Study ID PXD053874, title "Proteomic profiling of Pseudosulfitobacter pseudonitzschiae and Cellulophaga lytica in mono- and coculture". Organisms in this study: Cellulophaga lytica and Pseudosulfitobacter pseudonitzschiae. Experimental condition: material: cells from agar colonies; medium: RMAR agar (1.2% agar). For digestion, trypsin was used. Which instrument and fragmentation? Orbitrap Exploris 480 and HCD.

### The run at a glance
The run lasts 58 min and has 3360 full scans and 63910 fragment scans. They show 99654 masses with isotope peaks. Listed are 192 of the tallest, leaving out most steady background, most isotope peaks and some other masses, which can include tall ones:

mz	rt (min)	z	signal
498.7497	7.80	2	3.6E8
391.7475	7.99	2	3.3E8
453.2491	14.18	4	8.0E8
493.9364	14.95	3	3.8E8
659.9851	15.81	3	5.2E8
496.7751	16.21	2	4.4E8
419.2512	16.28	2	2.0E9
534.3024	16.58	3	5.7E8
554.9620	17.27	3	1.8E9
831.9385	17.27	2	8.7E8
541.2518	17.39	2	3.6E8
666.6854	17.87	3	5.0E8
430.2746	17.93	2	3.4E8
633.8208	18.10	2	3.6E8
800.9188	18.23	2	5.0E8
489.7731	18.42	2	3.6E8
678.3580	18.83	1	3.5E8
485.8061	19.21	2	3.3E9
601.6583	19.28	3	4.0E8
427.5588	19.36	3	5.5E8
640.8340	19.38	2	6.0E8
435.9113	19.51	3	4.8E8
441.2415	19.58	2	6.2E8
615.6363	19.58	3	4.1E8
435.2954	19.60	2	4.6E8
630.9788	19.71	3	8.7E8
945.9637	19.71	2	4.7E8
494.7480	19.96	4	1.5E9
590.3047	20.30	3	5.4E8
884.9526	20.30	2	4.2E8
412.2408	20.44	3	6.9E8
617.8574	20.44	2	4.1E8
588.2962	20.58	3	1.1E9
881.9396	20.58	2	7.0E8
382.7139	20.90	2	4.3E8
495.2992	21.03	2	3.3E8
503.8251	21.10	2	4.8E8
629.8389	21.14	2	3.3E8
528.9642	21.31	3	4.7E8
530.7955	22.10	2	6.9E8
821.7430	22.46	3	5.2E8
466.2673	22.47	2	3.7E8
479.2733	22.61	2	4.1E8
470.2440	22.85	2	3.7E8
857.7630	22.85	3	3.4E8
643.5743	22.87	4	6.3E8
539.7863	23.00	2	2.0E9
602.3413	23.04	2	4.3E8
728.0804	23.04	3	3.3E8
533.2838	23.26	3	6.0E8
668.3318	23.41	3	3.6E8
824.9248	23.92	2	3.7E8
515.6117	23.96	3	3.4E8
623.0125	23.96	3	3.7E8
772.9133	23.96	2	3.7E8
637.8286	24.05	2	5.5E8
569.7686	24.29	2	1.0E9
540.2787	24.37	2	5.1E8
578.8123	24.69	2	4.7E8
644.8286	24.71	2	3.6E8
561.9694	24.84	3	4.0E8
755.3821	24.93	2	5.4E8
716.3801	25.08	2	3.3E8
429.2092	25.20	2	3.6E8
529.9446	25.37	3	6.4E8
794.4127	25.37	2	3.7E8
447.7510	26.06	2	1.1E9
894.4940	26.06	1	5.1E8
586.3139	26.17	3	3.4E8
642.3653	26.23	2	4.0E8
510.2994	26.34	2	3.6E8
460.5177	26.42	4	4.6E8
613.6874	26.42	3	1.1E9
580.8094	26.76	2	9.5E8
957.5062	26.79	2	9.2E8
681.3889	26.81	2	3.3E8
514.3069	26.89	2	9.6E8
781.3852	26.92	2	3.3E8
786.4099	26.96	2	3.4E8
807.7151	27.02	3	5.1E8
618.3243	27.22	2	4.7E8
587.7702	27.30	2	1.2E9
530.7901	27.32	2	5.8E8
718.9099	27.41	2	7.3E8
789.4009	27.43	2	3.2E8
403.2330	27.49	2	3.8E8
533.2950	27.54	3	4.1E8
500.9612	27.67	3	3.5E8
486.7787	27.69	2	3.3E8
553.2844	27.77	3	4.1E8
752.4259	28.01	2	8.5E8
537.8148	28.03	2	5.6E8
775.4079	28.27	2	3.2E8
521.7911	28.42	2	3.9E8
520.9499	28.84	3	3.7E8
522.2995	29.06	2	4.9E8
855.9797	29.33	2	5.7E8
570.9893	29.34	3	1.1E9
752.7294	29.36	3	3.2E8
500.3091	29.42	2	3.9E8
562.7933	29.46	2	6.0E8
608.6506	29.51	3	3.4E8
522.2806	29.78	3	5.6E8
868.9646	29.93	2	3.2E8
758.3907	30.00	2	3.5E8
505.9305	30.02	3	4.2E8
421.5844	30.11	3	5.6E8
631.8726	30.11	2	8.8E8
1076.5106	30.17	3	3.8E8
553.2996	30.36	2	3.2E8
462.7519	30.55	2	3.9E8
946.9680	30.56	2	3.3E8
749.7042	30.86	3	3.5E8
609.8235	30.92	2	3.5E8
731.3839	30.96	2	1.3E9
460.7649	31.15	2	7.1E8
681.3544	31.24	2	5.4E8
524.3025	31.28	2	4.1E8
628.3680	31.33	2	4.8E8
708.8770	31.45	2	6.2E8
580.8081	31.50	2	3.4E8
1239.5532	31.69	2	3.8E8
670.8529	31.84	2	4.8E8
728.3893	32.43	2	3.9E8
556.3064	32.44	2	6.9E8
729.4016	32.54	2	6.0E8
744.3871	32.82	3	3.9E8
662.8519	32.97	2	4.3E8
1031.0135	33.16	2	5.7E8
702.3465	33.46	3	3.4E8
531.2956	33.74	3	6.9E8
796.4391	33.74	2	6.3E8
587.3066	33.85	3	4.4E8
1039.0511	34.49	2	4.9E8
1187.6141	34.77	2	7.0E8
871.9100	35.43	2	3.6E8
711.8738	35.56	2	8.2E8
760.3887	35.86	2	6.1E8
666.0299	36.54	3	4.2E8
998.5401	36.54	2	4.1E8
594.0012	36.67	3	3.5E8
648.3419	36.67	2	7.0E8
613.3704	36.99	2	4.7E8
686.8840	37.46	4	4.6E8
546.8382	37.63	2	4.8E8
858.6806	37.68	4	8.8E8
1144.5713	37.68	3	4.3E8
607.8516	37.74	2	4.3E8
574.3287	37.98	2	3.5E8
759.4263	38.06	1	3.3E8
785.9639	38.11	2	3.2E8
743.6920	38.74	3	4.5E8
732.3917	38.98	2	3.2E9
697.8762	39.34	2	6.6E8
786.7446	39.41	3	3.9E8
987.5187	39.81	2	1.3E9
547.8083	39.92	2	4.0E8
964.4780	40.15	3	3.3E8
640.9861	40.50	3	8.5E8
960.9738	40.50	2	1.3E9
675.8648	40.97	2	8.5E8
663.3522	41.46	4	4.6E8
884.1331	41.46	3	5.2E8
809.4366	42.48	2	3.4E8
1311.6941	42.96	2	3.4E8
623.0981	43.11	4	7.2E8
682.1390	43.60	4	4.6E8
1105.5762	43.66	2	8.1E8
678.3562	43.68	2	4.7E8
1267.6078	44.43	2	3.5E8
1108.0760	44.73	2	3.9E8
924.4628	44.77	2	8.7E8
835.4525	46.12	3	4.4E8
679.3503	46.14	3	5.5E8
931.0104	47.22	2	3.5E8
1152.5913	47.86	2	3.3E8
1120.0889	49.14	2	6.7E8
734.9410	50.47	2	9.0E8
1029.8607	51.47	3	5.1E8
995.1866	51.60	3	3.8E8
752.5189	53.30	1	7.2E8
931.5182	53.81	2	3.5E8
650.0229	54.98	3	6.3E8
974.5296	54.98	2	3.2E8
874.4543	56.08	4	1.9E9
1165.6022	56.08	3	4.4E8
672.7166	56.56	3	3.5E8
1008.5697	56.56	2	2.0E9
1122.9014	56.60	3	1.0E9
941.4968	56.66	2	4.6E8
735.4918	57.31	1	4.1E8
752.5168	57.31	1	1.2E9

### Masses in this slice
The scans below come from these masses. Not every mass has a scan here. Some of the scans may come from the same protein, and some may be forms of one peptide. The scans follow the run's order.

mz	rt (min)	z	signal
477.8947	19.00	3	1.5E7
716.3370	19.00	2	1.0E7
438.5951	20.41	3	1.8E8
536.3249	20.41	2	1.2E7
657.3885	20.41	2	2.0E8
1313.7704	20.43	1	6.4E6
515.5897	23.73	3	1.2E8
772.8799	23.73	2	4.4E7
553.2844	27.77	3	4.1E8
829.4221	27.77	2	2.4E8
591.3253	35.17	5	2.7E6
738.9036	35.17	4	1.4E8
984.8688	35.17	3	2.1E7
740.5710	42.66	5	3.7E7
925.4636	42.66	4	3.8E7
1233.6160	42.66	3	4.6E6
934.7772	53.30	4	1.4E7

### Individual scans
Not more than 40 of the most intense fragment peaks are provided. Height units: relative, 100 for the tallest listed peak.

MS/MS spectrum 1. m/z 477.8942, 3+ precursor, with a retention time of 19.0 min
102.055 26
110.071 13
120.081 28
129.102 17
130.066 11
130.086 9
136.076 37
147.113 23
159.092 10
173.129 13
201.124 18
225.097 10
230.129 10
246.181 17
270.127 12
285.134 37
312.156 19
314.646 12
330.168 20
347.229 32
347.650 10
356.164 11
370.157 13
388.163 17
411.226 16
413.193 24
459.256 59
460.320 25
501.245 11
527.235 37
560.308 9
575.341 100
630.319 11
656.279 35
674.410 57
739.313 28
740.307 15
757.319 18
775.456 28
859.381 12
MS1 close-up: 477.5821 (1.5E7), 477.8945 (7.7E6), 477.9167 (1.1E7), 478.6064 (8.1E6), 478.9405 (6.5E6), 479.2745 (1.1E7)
Leading candidate: YSHLWDGNPNTK 0.99
From: Aconitate hydratase A (Celly_0466, F0R9H9)
Labelled peaks:
110.071	imm H
129.102	y1-18
130.086	y1-17
136.076	imm Y
147.113	y1
159.092	imm W
230.129	y4^2
370.157	b3-18
388.163	b3
459.256	y4
501.245	b4
630.319	y6
859.381	b7

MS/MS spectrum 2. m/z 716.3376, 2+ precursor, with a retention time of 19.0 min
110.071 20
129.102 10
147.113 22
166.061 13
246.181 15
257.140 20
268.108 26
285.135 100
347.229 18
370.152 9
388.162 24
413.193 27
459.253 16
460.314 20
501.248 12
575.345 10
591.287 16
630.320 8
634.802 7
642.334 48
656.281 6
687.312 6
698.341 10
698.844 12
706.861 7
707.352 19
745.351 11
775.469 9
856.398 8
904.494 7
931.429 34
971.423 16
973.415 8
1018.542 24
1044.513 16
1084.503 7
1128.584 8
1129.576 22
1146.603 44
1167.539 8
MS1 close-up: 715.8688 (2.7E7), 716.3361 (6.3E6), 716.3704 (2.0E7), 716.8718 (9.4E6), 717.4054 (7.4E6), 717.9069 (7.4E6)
The same neutral mass as scan 1, at another charge and at about the same time. Recurring here: that scan's b3, b4, y1, y4 and y6.
Leading candidate: YSHLWDGNPNTK 0.99
From: Aconitate hydratase A (Celly_0466, F0R9H9)
Labelled peaks:
110.071	imm H
129.102	y1-18
147.113	y1
370.152	b3-18
388.162	b3
459.253	y4
501.248	b4
591.287	y10^2
630.320	y6
634.802	y11^2
745.351	y7
931.429	y8
973.415	b8
1044.513	y9

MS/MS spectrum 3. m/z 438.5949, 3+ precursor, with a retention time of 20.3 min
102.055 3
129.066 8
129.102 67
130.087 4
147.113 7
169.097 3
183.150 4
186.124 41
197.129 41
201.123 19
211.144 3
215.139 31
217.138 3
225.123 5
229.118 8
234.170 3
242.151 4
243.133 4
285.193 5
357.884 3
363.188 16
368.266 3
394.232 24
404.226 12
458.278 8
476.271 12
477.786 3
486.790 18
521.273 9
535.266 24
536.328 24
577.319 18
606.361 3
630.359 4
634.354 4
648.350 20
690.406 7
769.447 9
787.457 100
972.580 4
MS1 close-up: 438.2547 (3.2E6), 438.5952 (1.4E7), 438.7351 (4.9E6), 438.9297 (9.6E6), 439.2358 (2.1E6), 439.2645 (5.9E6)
Leading candidate: EIVGKPLTLSEK 0.99
From: Aconitate hydratase A (Celly_0466, F0R9H9)
Labelled peaks:
102.055	a1
129.102	y1-18
130.087	y1-17
147.113	y1
183.150	int(PL-28)
186.124	int(GK)
201.123	int(LS)
211.144	int(PL)
215.139	a2
225.123	b2-18
243.133	b2
285.193	int(VGK)
357.884	y10^3
363.188	y3
394.232	y7^2
458.278	y8^2
476.271	y4
477.786	y9-18^2
486.790	y9^2
536.328	y10^2
577.319	y5
606.361	b6-18
690.406	y6
769.447	y7-18
787.457	y7
972.580	y9

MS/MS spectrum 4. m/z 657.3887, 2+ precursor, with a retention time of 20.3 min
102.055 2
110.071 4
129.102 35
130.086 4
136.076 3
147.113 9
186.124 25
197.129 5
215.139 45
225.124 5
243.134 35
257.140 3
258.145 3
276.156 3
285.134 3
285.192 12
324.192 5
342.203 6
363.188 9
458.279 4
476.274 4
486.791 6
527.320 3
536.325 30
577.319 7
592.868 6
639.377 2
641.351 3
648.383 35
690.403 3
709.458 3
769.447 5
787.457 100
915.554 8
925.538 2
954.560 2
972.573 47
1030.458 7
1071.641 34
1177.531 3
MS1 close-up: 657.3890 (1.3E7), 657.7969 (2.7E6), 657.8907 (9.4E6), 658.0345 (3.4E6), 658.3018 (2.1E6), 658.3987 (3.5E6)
Same neutral mass as scan 3, in a different charge state and at about the same time. Recurring here: that scan's y4, y5, y6, y7, y8^2, y9, y9^2 and y10^2.
Leading candidate: EIVGKPLTLSEK 0.99
From: Aconitate hydratase A (Celly_0466, F0R9H9)
Labelled peaks:
102.055	a1
129.102	y1-18
130.086	y1-17
147.113	y1
186.124	int(GK)
215.139	a2
225.124	b2-18
243.134	b2
258.145	y2-18
276.156	y2
285.192	int(VGK)
324.192	b3-18
342.203	b3
363.188	y3
458.279	y8^2
476.274	y4
486.791	y9^2
527.320	b5
536.325	y10^2
577.319	y5
592.868	y11^2
641.351	int(PLTLSE)
648.383	prec-18^2
690.403	y6
769.447	y7-18
787.457	y7
915.554	y8
954.560	y9-18
972.573	y9
1071.641	y10

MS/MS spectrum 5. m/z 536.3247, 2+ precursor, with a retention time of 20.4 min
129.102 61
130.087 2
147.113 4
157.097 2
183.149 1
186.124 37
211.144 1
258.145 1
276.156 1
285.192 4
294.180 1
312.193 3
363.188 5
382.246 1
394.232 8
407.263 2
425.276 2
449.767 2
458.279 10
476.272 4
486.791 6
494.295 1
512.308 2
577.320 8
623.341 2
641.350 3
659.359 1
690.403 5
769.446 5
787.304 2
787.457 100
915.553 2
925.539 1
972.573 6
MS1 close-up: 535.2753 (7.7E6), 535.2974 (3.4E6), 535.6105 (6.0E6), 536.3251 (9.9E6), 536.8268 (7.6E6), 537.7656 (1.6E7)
Against scan 4, this peptide measures about 242.13 Da lighter. The two peak together, so the shorter may have broken off the longer in the ion source. The peaks in common include that scan's y4, y5, y6, y7, y8, y8^2, y9 and y9^2. Shifted by that mass: scan 4's b5 to 285.192 (b3 here).
Leading candidate: VGKPLTLSEK 0.99
From: Aconitate hydratase A (Celly_0466, F0R9H9)
Labelled peaks:
129.102	a2
130.087	y1-17
147.113	y1
157.097	b2
183.149	int(PL-28)
186.124	int(GK)
211.144	int(PL)
258.145	y2-18
276.156	y2
285.192	b3
294.180	int(PLT-18)
312.193	int(PLT)
363.188	y3
382.246	b4
394.232	y7^2
425.276	int(PLTL)
449.767	y8-17^2
458.279	y8^2
476.272	y4
486.791	y9^2
512.308	int(PLTLS)
577.320	y5
641.350	int(PLTLSE)
690.403	y6
769.446	y7-18
787.457	y7
915.553	y8
925.539	b9
972.573	y9

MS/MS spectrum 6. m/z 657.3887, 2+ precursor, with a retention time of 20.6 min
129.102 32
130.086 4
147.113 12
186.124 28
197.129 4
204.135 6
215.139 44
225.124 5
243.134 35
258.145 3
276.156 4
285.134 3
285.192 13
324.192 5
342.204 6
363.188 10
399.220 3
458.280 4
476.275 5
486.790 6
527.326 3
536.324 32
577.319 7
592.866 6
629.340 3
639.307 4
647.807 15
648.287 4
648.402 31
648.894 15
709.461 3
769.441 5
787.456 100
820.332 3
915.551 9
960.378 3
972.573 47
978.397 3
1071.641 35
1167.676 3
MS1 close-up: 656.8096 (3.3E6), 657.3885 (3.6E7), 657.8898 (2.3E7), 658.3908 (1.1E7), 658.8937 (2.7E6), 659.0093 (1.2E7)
Same precursor as scan 4 and at about the same time. Recurring here: scan 4's y7, y8, y8^2, y9, y9^2, y10, y10^2 and y11^2.
Leading candidate: EIVGKPLTLSEK 0.99
From: Aconitate hydratase A (Celly_0466, F0R9H9)
Labelled peaks:
129.102	y1-18
130.086	y1-17
147.113	y1
186.124	int(GK)
215.139	a2
225.124	b2-18
243.134	b2
258.145	y2-18
276.156	y2
285.192	int(VGK)
324.192	b3-18
342.204	b3
363.188	y3
399.220	b4
458.280	y8^2
476.275	y4
486.790	y9^2
536.324	y10^2
577.319	y5
592.866	y11^2
769.441	y7-18
787.456	y7
915.551	y8
972.573	y9
1071.641	y10

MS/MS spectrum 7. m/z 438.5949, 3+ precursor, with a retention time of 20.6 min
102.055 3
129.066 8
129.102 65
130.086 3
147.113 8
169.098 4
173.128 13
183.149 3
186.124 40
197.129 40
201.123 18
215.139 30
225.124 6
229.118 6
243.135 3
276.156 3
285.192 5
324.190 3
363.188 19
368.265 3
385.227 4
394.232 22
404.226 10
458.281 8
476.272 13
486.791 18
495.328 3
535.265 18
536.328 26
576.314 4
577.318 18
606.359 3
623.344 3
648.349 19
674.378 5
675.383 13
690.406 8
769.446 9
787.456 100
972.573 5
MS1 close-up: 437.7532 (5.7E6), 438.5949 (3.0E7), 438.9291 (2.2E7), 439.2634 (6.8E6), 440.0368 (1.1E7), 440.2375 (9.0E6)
Same precursor as scan 3 and at about the same time. Shared peaks include scan 3's y5, y6, y7, y7^2, y8^2, y9, y9^2 and y10^2.
Leading candidate: EIVGKPLTLSEK 0.99
From: Aconitate hydratase A (Celly_0466, F0R9H9)
Labelled peaks:
102.055	a1
129.102	y1-18
130.086	y1-17
147.113	y1
173.128	int(LS-28)
186.124	int(GK)
201.123	int(LS)
215.139	a2
225.124	b2-18
243.135	b2
276.156	y2
285.192	int(VGK)
324.190	b3-18
363.188	y3
385.227	y7-18^2
394.232	y7^2
458.281	y8^2
476.272	y4
486.791	y9^2
536.328	y10^2
577.318	y5
606.359	b6-18
690.406	y6
769.446	y7-18
787.456	y7
972.573	y9

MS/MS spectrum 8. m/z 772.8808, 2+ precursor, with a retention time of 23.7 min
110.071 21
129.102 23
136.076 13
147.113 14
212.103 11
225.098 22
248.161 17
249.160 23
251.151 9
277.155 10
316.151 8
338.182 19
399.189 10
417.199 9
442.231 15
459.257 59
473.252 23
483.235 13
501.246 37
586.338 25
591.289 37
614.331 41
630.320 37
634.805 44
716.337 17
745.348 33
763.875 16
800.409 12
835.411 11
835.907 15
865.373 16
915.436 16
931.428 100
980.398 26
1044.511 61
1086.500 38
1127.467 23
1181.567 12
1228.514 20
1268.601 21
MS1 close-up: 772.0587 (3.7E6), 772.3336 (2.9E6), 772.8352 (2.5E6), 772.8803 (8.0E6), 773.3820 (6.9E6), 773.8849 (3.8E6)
Relative to scan 1, the neutral mass is about 113.09 Da heavier. Recurring here: that scan's y1, y4 and y6. Shifted by that mass: scan 1's b3 to 501.246 (b4 here), b4 to 614.331 (b5 here).
Leading candidate: LYSHLWDGNPNTK 0.99
From: Aconitate hydratase A (Celly_0466, F0R9H9)
Labelled peaks:
110.071	imm H
129.102	y1-18
136.076	imm Y
147.113	y1
212.103	int(NP)
225.098	int(SH)
248.161	y2
249.160	a2
251.151	int(HL)
277.155	b2
338.182	int(SHL)
442.231	y4-17
459.257	y4
473.252	a4
483.235	b4-18
501.246	b4
586.338	a5
591.289	y10^2
614.331	b5
630.320	y6
634.805	y11^2
716.337	y12^2
745.348	y7
763.875	prec-18^2
800.409	b6
915.436	b7
931.428	y8
1044.511	y9
1086.500	b9
1181.567	y10
1268.601	y11

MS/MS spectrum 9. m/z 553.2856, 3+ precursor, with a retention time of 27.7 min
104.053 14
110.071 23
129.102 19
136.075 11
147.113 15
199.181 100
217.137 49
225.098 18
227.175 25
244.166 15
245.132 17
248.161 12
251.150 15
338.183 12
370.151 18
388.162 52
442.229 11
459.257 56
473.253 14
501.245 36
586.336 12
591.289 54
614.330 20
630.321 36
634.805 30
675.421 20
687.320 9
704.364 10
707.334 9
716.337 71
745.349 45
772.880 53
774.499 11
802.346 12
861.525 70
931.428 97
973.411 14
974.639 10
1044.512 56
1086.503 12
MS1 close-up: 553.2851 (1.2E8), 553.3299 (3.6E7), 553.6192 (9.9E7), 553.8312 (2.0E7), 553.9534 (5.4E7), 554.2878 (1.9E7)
Relative to scan 8, this peptide measures about 113.09 Da heavier. The peaks in common include scan 8's y4, y6, y7, y8, y9, y10^2, y11^2 and y12^2. Shifted by that mass: scan 8's b4 to 614.330 (b5 here).
Leading candidate: ILYSHLWDGNPNTK 0.99
From: Aconitate hydratase A (Celly_0466, F0R9H9)
Labelled peaks:
110.071	imm H
129.102	y1-18
136.075	imm Y
147.113	y1
199.181	a2
225.098	int(SH)
227.175	b2
248.161	y2
251.150	int(HL)
338.183	int(SHL)
370.151	int(YSH-18)
388.162	int(YSH)
442.229	y4-17
459.257	y4
501.245	int(LYSH)
586.336	a5
591.289	y10^2
614.330	b5
630.321	y6
634.805	y11^2
707.334	y12-18^2
716.337	y12^2
745.349	y7
772.880	y13^2
931.428	y8
1044.512	y9

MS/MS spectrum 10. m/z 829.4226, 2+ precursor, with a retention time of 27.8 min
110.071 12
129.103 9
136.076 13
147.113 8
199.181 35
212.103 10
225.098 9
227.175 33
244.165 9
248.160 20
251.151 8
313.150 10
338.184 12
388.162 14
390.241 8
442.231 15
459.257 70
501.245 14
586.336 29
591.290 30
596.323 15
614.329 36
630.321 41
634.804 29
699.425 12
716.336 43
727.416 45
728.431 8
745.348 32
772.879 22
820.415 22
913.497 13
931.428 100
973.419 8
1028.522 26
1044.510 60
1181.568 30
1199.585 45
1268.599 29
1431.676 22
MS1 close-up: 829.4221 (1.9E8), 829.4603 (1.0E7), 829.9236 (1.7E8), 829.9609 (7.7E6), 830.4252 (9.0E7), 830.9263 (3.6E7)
The same neutral mass as scan 9, at another charge and at about the same time. Recurring here: that scan's y6, y7, y8, y9, y10^2, y11^2, y12^2 and y13^2.
Leading candidate: ILYSHLWDGNPNTK 0.99
From: Aconitate hydratase A (Celly_0466, F0R9H9)
Labelled peaks:
110.071	imm H
129.103	y1-18
136.076	imm Y
147.113	y1
199.181	a2
212.103	int(NP)
225.098	int(SH)
227.175	b2
248.160	y2
251.151	int(HL)
313.150	int(PNT)
338.184	int(SHL)
388.162	int(YSH)
390.241	b3
442.231	y4-17
459.257	y4
501.245	int(LYSH)
586.336	a5
591.290	y10^2
596.323	b5-18
614.329	b5
630.321	y6
634.804	y11^2
716.336	y12^2
727.416	b6
745.348	y7
772.879	y13^2
820.415	prec-18^2
913.497	b7
931.428	y8
1028.522	b8
1044.510	y9
1181.568	y10
1199.585	b10
1268.599	y11
1431.676	y12

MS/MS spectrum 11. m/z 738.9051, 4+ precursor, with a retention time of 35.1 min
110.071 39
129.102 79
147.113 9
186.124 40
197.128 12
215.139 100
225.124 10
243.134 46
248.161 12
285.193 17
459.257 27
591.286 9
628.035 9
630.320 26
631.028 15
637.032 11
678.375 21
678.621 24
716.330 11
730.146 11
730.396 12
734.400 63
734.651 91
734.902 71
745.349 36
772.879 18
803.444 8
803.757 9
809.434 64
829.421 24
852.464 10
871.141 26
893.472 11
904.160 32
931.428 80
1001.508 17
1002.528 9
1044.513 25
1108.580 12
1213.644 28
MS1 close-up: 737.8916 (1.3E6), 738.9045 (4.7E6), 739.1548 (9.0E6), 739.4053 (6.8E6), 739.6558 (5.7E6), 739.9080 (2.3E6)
Compared with scan 9, the neutral mass is about 1294.76 Da heavier. Recurring here: that scan's y4, y6, y7, y8, y9, y10^2, y12^2 and y13^2.
Leading candidate: EIVGKPLTLSEKILYSHLWDGNPNTK 0.99
From: Aconitate hydratase A (Celly_0466, F0R9H9)
Labelled peaks:
110.071	imm H
129.102	y1-18
147.113	y1
186.124	int(GK)
215.139	a2
225.124	b2-18
243.134	b2
248.161	y2
285.193	int(VGK)
459.257	y4
591.286	y10^2
630.320	y6
637.032	b17^3
678.375	y24^4
678.621	y24^4+i
716.330	y12^2
734.400	prec-18^4
734.651	prec-17^4
734.902	prec-17^4+i
745.349	y7
772.879	y13^2
809.434	y21^3
829.421	y14^2
871.141	y23^3
893.472	y15^2
904.160	y24^3
931.428	y8
1001.508	y17^2
1044.513	y9
1108.580	y19^2
1213.644	y21^2

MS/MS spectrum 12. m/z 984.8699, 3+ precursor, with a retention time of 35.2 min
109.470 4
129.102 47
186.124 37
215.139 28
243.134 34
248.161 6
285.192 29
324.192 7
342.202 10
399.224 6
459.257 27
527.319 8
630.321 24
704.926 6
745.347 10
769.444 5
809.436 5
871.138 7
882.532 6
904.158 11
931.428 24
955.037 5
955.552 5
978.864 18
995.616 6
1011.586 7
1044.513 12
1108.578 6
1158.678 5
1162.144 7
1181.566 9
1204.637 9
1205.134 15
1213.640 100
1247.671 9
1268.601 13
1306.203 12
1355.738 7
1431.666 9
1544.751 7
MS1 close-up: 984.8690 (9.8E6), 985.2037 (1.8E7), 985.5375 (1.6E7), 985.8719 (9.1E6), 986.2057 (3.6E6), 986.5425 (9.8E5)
Same neutral mass as scan 11, in a different charge state and at about the same time. Shared peaks include that scan's y6, y7, y8, y9, y19^2, y21^2, y23^3 and y24^3.
Leading candidate: EIVGKPLTLSEKILYSHLWDGNPNTK 0.99
From: Aconitate hydratase A (Celly_0466, F0R9H9)
Labelled peaks:
129.102	y1-18
186.124	int(GK)
215.139	a2
243.134	b2
248.161	y2
285.192	int(VGK)
324.192	b3-18
342.202	b3
399.224	b4
459.257	y4
527.319	b5
630.321	y6
704.926	b13^2
745.347	y7
871.138	y23^3
904.158	y24^3
931.428	y8
955.037	b17^2
978.864	prec-18^3
1011.586	b18^2
1044.513	y9
1108.578	y19^2
1162.144	b20^2
1181.566	y10
1204.637	y21-18^2
1205.134	y21-17^2
1213.640	y21^2
1247.671	b22^2
1268.601	y11
1306.203	y23^2
1355.738	y24^2
1431.666	y12
1544.751	y13

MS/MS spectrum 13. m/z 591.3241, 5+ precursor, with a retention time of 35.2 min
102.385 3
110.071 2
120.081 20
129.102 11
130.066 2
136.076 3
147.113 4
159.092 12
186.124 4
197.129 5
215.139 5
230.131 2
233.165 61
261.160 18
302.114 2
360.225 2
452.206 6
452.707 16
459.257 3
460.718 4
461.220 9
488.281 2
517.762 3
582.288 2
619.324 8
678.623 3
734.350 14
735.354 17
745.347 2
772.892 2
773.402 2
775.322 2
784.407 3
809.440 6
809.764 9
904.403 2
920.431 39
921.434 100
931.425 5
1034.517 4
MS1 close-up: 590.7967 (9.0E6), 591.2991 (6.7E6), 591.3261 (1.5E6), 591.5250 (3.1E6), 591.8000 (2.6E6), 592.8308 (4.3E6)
The same neutral mass as scan 12, in a different charge state and at about the same time. Shared peaks include scan 12's y4, y7 and y8.
Leading candidate: EIVGKPLTLSEKILYSHLWDGNPNTK 0.60; or something else 0.40
From: Aconitate hydratase A (Celly_0466, F0R9H9), if the peptide is right
Labelled peaks:
110.071	imm H
129.102	y1-18
136.076	imm Y
147.113	y1
159.092	imm W
215.139	a2
230.131	y4^2
360.225	b7-18^2
459.257	y4
582.288	y10-18^2
745.347	y7
809.440	y21^3
931.425	y8
Probable second peptide in the scan: FIWDMQNVK (2+), giving b2 261.160, y4 488.281, y5 619.324, y6 734.350, y7 920.431

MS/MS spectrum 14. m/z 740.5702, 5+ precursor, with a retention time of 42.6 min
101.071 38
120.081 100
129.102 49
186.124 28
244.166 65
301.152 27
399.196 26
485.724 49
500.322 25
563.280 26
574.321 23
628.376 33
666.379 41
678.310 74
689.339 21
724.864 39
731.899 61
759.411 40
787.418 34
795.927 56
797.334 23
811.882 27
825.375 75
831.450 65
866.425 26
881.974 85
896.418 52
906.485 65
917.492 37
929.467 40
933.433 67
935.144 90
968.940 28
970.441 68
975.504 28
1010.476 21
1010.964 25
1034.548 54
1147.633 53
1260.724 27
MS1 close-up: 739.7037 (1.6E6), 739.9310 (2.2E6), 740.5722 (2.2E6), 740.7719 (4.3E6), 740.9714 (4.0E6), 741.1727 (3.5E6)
Leading candidate: GKDYVDFAPDRIAC[+71.0371]QDATAQMALLQFMQAGKPK 0.90
From: Aconitate hydratase A (Celly_0466, F0R9H9)
Labelled peaks:
101.071	imm Q
120.081	imm F
129.102	y1-18
186.124	b2
244.166	y2
301.152	b3
500.322	y5
563.280	b5
574.321	y10^2
628.376	y6
666.379	y12^2
678.310	b6
689.339	b12^2
724.864	b13^2
731.899	y13^2
759.411	y7
787.418	y14-17^2
795.927	y14^2
811.882	b14^2
825.375	b7
831.450	y15^2
881.974	y16^2
896.418	b8
906.485	y8
917.492	y17^2
933.433	b16^2
935.144	y25^3
968.940	b17^2
1010.476	b18-18^2
1010.964	b18-17^2
1034.548	y9
1147.633	y10
1260.724	y11

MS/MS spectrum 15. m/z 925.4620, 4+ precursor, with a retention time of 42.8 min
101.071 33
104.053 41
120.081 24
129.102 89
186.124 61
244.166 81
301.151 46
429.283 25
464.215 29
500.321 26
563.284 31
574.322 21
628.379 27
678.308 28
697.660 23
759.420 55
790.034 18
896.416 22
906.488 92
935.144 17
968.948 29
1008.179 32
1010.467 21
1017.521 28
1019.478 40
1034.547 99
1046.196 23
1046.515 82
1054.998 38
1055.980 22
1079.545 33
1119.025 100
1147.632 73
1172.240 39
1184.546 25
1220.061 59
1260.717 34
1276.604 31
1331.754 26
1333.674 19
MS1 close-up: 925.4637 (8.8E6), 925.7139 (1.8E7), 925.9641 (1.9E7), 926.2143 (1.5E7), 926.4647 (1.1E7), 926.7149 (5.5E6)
Same neutral mass as scan 14, in a different charge state and at about the same time. The peaks in common include scan 14's y6, y7, y8, y9, y10, y10^2, y11 and y25^3.
Leading candidate: GKDYVDFAPDRIAC[+71.0371]QDATAQMALLQFMQAGKPK 0.90
From: Aconitate hydratase A (Celly_0466, F0R9H9)
Labelled peaks:
101.071	imm Q
104.053	imm M
120.081	imm F
129.102	y1-18
186.124	b2
244.166	y2
301.151	b3
429.283	y4
464.215	b4
500.321	y5
563.284	b5
574.322	y10^2
628.379	y6
678.308	b6
759.420	y7
790.034	b21^3
896.416	b8
906.488	y8
935.144	y25^3
968.948	b17^2
1010.467	b18-18^2
1017.521	y9-17
1019.478	b18^2
1034.547	y9
1046.196	y28^3
1054.998	b19^2
1119.025	b20^2
1147.632	y10
1184.546	b21^2
1220.061	b22^2
1260.717	y11
1276.604	b23^2
1331.754	y12

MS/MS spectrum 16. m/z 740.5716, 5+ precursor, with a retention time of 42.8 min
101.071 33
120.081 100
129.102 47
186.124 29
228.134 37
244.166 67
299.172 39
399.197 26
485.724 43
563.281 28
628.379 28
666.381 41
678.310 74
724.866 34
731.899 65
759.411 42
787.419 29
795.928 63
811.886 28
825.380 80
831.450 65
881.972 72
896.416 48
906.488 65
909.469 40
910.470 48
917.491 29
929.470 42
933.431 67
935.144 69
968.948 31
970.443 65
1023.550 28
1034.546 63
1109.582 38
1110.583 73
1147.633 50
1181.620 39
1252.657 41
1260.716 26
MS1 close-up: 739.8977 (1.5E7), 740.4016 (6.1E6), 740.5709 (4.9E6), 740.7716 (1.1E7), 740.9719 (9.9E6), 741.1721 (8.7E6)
Same neutral mass as scan 15, in a different charge state and at about the same time. The peaks in common include scan 15's b17^2, y2, y6, y8, y9, y10, y11 and y25^3.
Leading candidate: GKDYVDFAPDRIAC[+71.0371]QDATAQMALLQFMQAGKPK 0.90
From: Aconitate hydratase A (Celly_0466, F0R9H9)
Labelled peaks:
101.071	imm Q
120.081	imm F
129.102	y1-18
186.124	b2
244.166	y2
563.281	b5
628.379	y6
666.381	y12^2
678.310	b6
724.866	b13^2
731.899	y13^2
787.419	y14-17^2
795.928	y14^2
811.886	b14^2
825.380	b7
831.450	y15^2
881.972	y16^2
896.416	b8
906.488	y8
917.491	y17^2
933.431	b16^2
935.144	y25^3
968.948	b17^2
1034.546	y9
1147.633	y10
1260.716	y11

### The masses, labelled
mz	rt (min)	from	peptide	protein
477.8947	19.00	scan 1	YSHLWDGNPNTK	Aconitate hydratase A (F0R9H9)
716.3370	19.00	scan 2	YSHLWDGNPNTK	Aconitate hydratase A (F0R9H9)
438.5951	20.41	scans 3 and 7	EIVGKPLTLSEK	Aconitate hydratase A (F0R9H9)
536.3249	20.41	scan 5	VGKPLTLSEK	Aconitate hydratase A (F0R9H9)
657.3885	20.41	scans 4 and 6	EIVGKPLTLSEK	Aconitate hydratase A (F0R9H9)
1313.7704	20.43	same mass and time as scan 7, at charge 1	EIVGKPLTLSEK	Aconitate hydratase A (F0R9H9)
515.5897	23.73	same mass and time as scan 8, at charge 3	LYSHLWDGNPNTK	Aconitate hydratase A (F0R9H9)
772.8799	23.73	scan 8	LYSHLWDGNPNTK	Aconitate hydratase A (F0R9H9)
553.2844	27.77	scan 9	ILYSHLWDGNPNTK	Aconitate hydratase A (F0R9H9)
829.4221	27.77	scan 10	ILYSHLWDGNPNTK	Aconitate hydratase A (F0R9H9)
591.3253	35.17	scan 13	EIVGKPLTLSEKILYSHLWDGNPNTK (uncertain)	Aconitate hydratase A (F0R9H9), if the peptide is right
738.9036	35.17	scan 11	EIVGKPLTLSEKILYSHLWDGNPNTK	Aconitate hydratase A (F0R9H9)
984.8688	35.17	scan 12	EIVGKPLTLSEKILYSHLWDGNPNTK	Aconitate hydratase A (F0R9H9)
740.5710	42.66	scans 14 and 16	GKDYVDFAPDRIAC[+71.0371]QDATAQMALLQFMQAGKPK	Aconitate hydratase A (F0R9H9)
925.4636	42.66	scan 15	GKDYVDFAPDRIAC[+71.0371]QDATAQMALLQFMQAGKPK	Aconitate hydratase A (F0R9H9)
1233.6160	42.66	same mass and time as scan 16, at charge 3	GKDYVDFAPDRIAC[+71.0371]QDATAQMALLQFMQAGKPK	Aconitate hydratase A (F0R9H9)
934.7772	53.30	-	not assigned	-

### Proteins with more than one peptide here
- Scans 1, 2, 3, 4, 5, 6, 7, 8, 9, 10, 11, 12, 14, 15 and 16: 7 peptides of Aconitate hydratase A (Celly_0466, F0R9H9). These scans cover residues 24-49 and 53-85 of its 755 residues. Scan 13 may belong here too.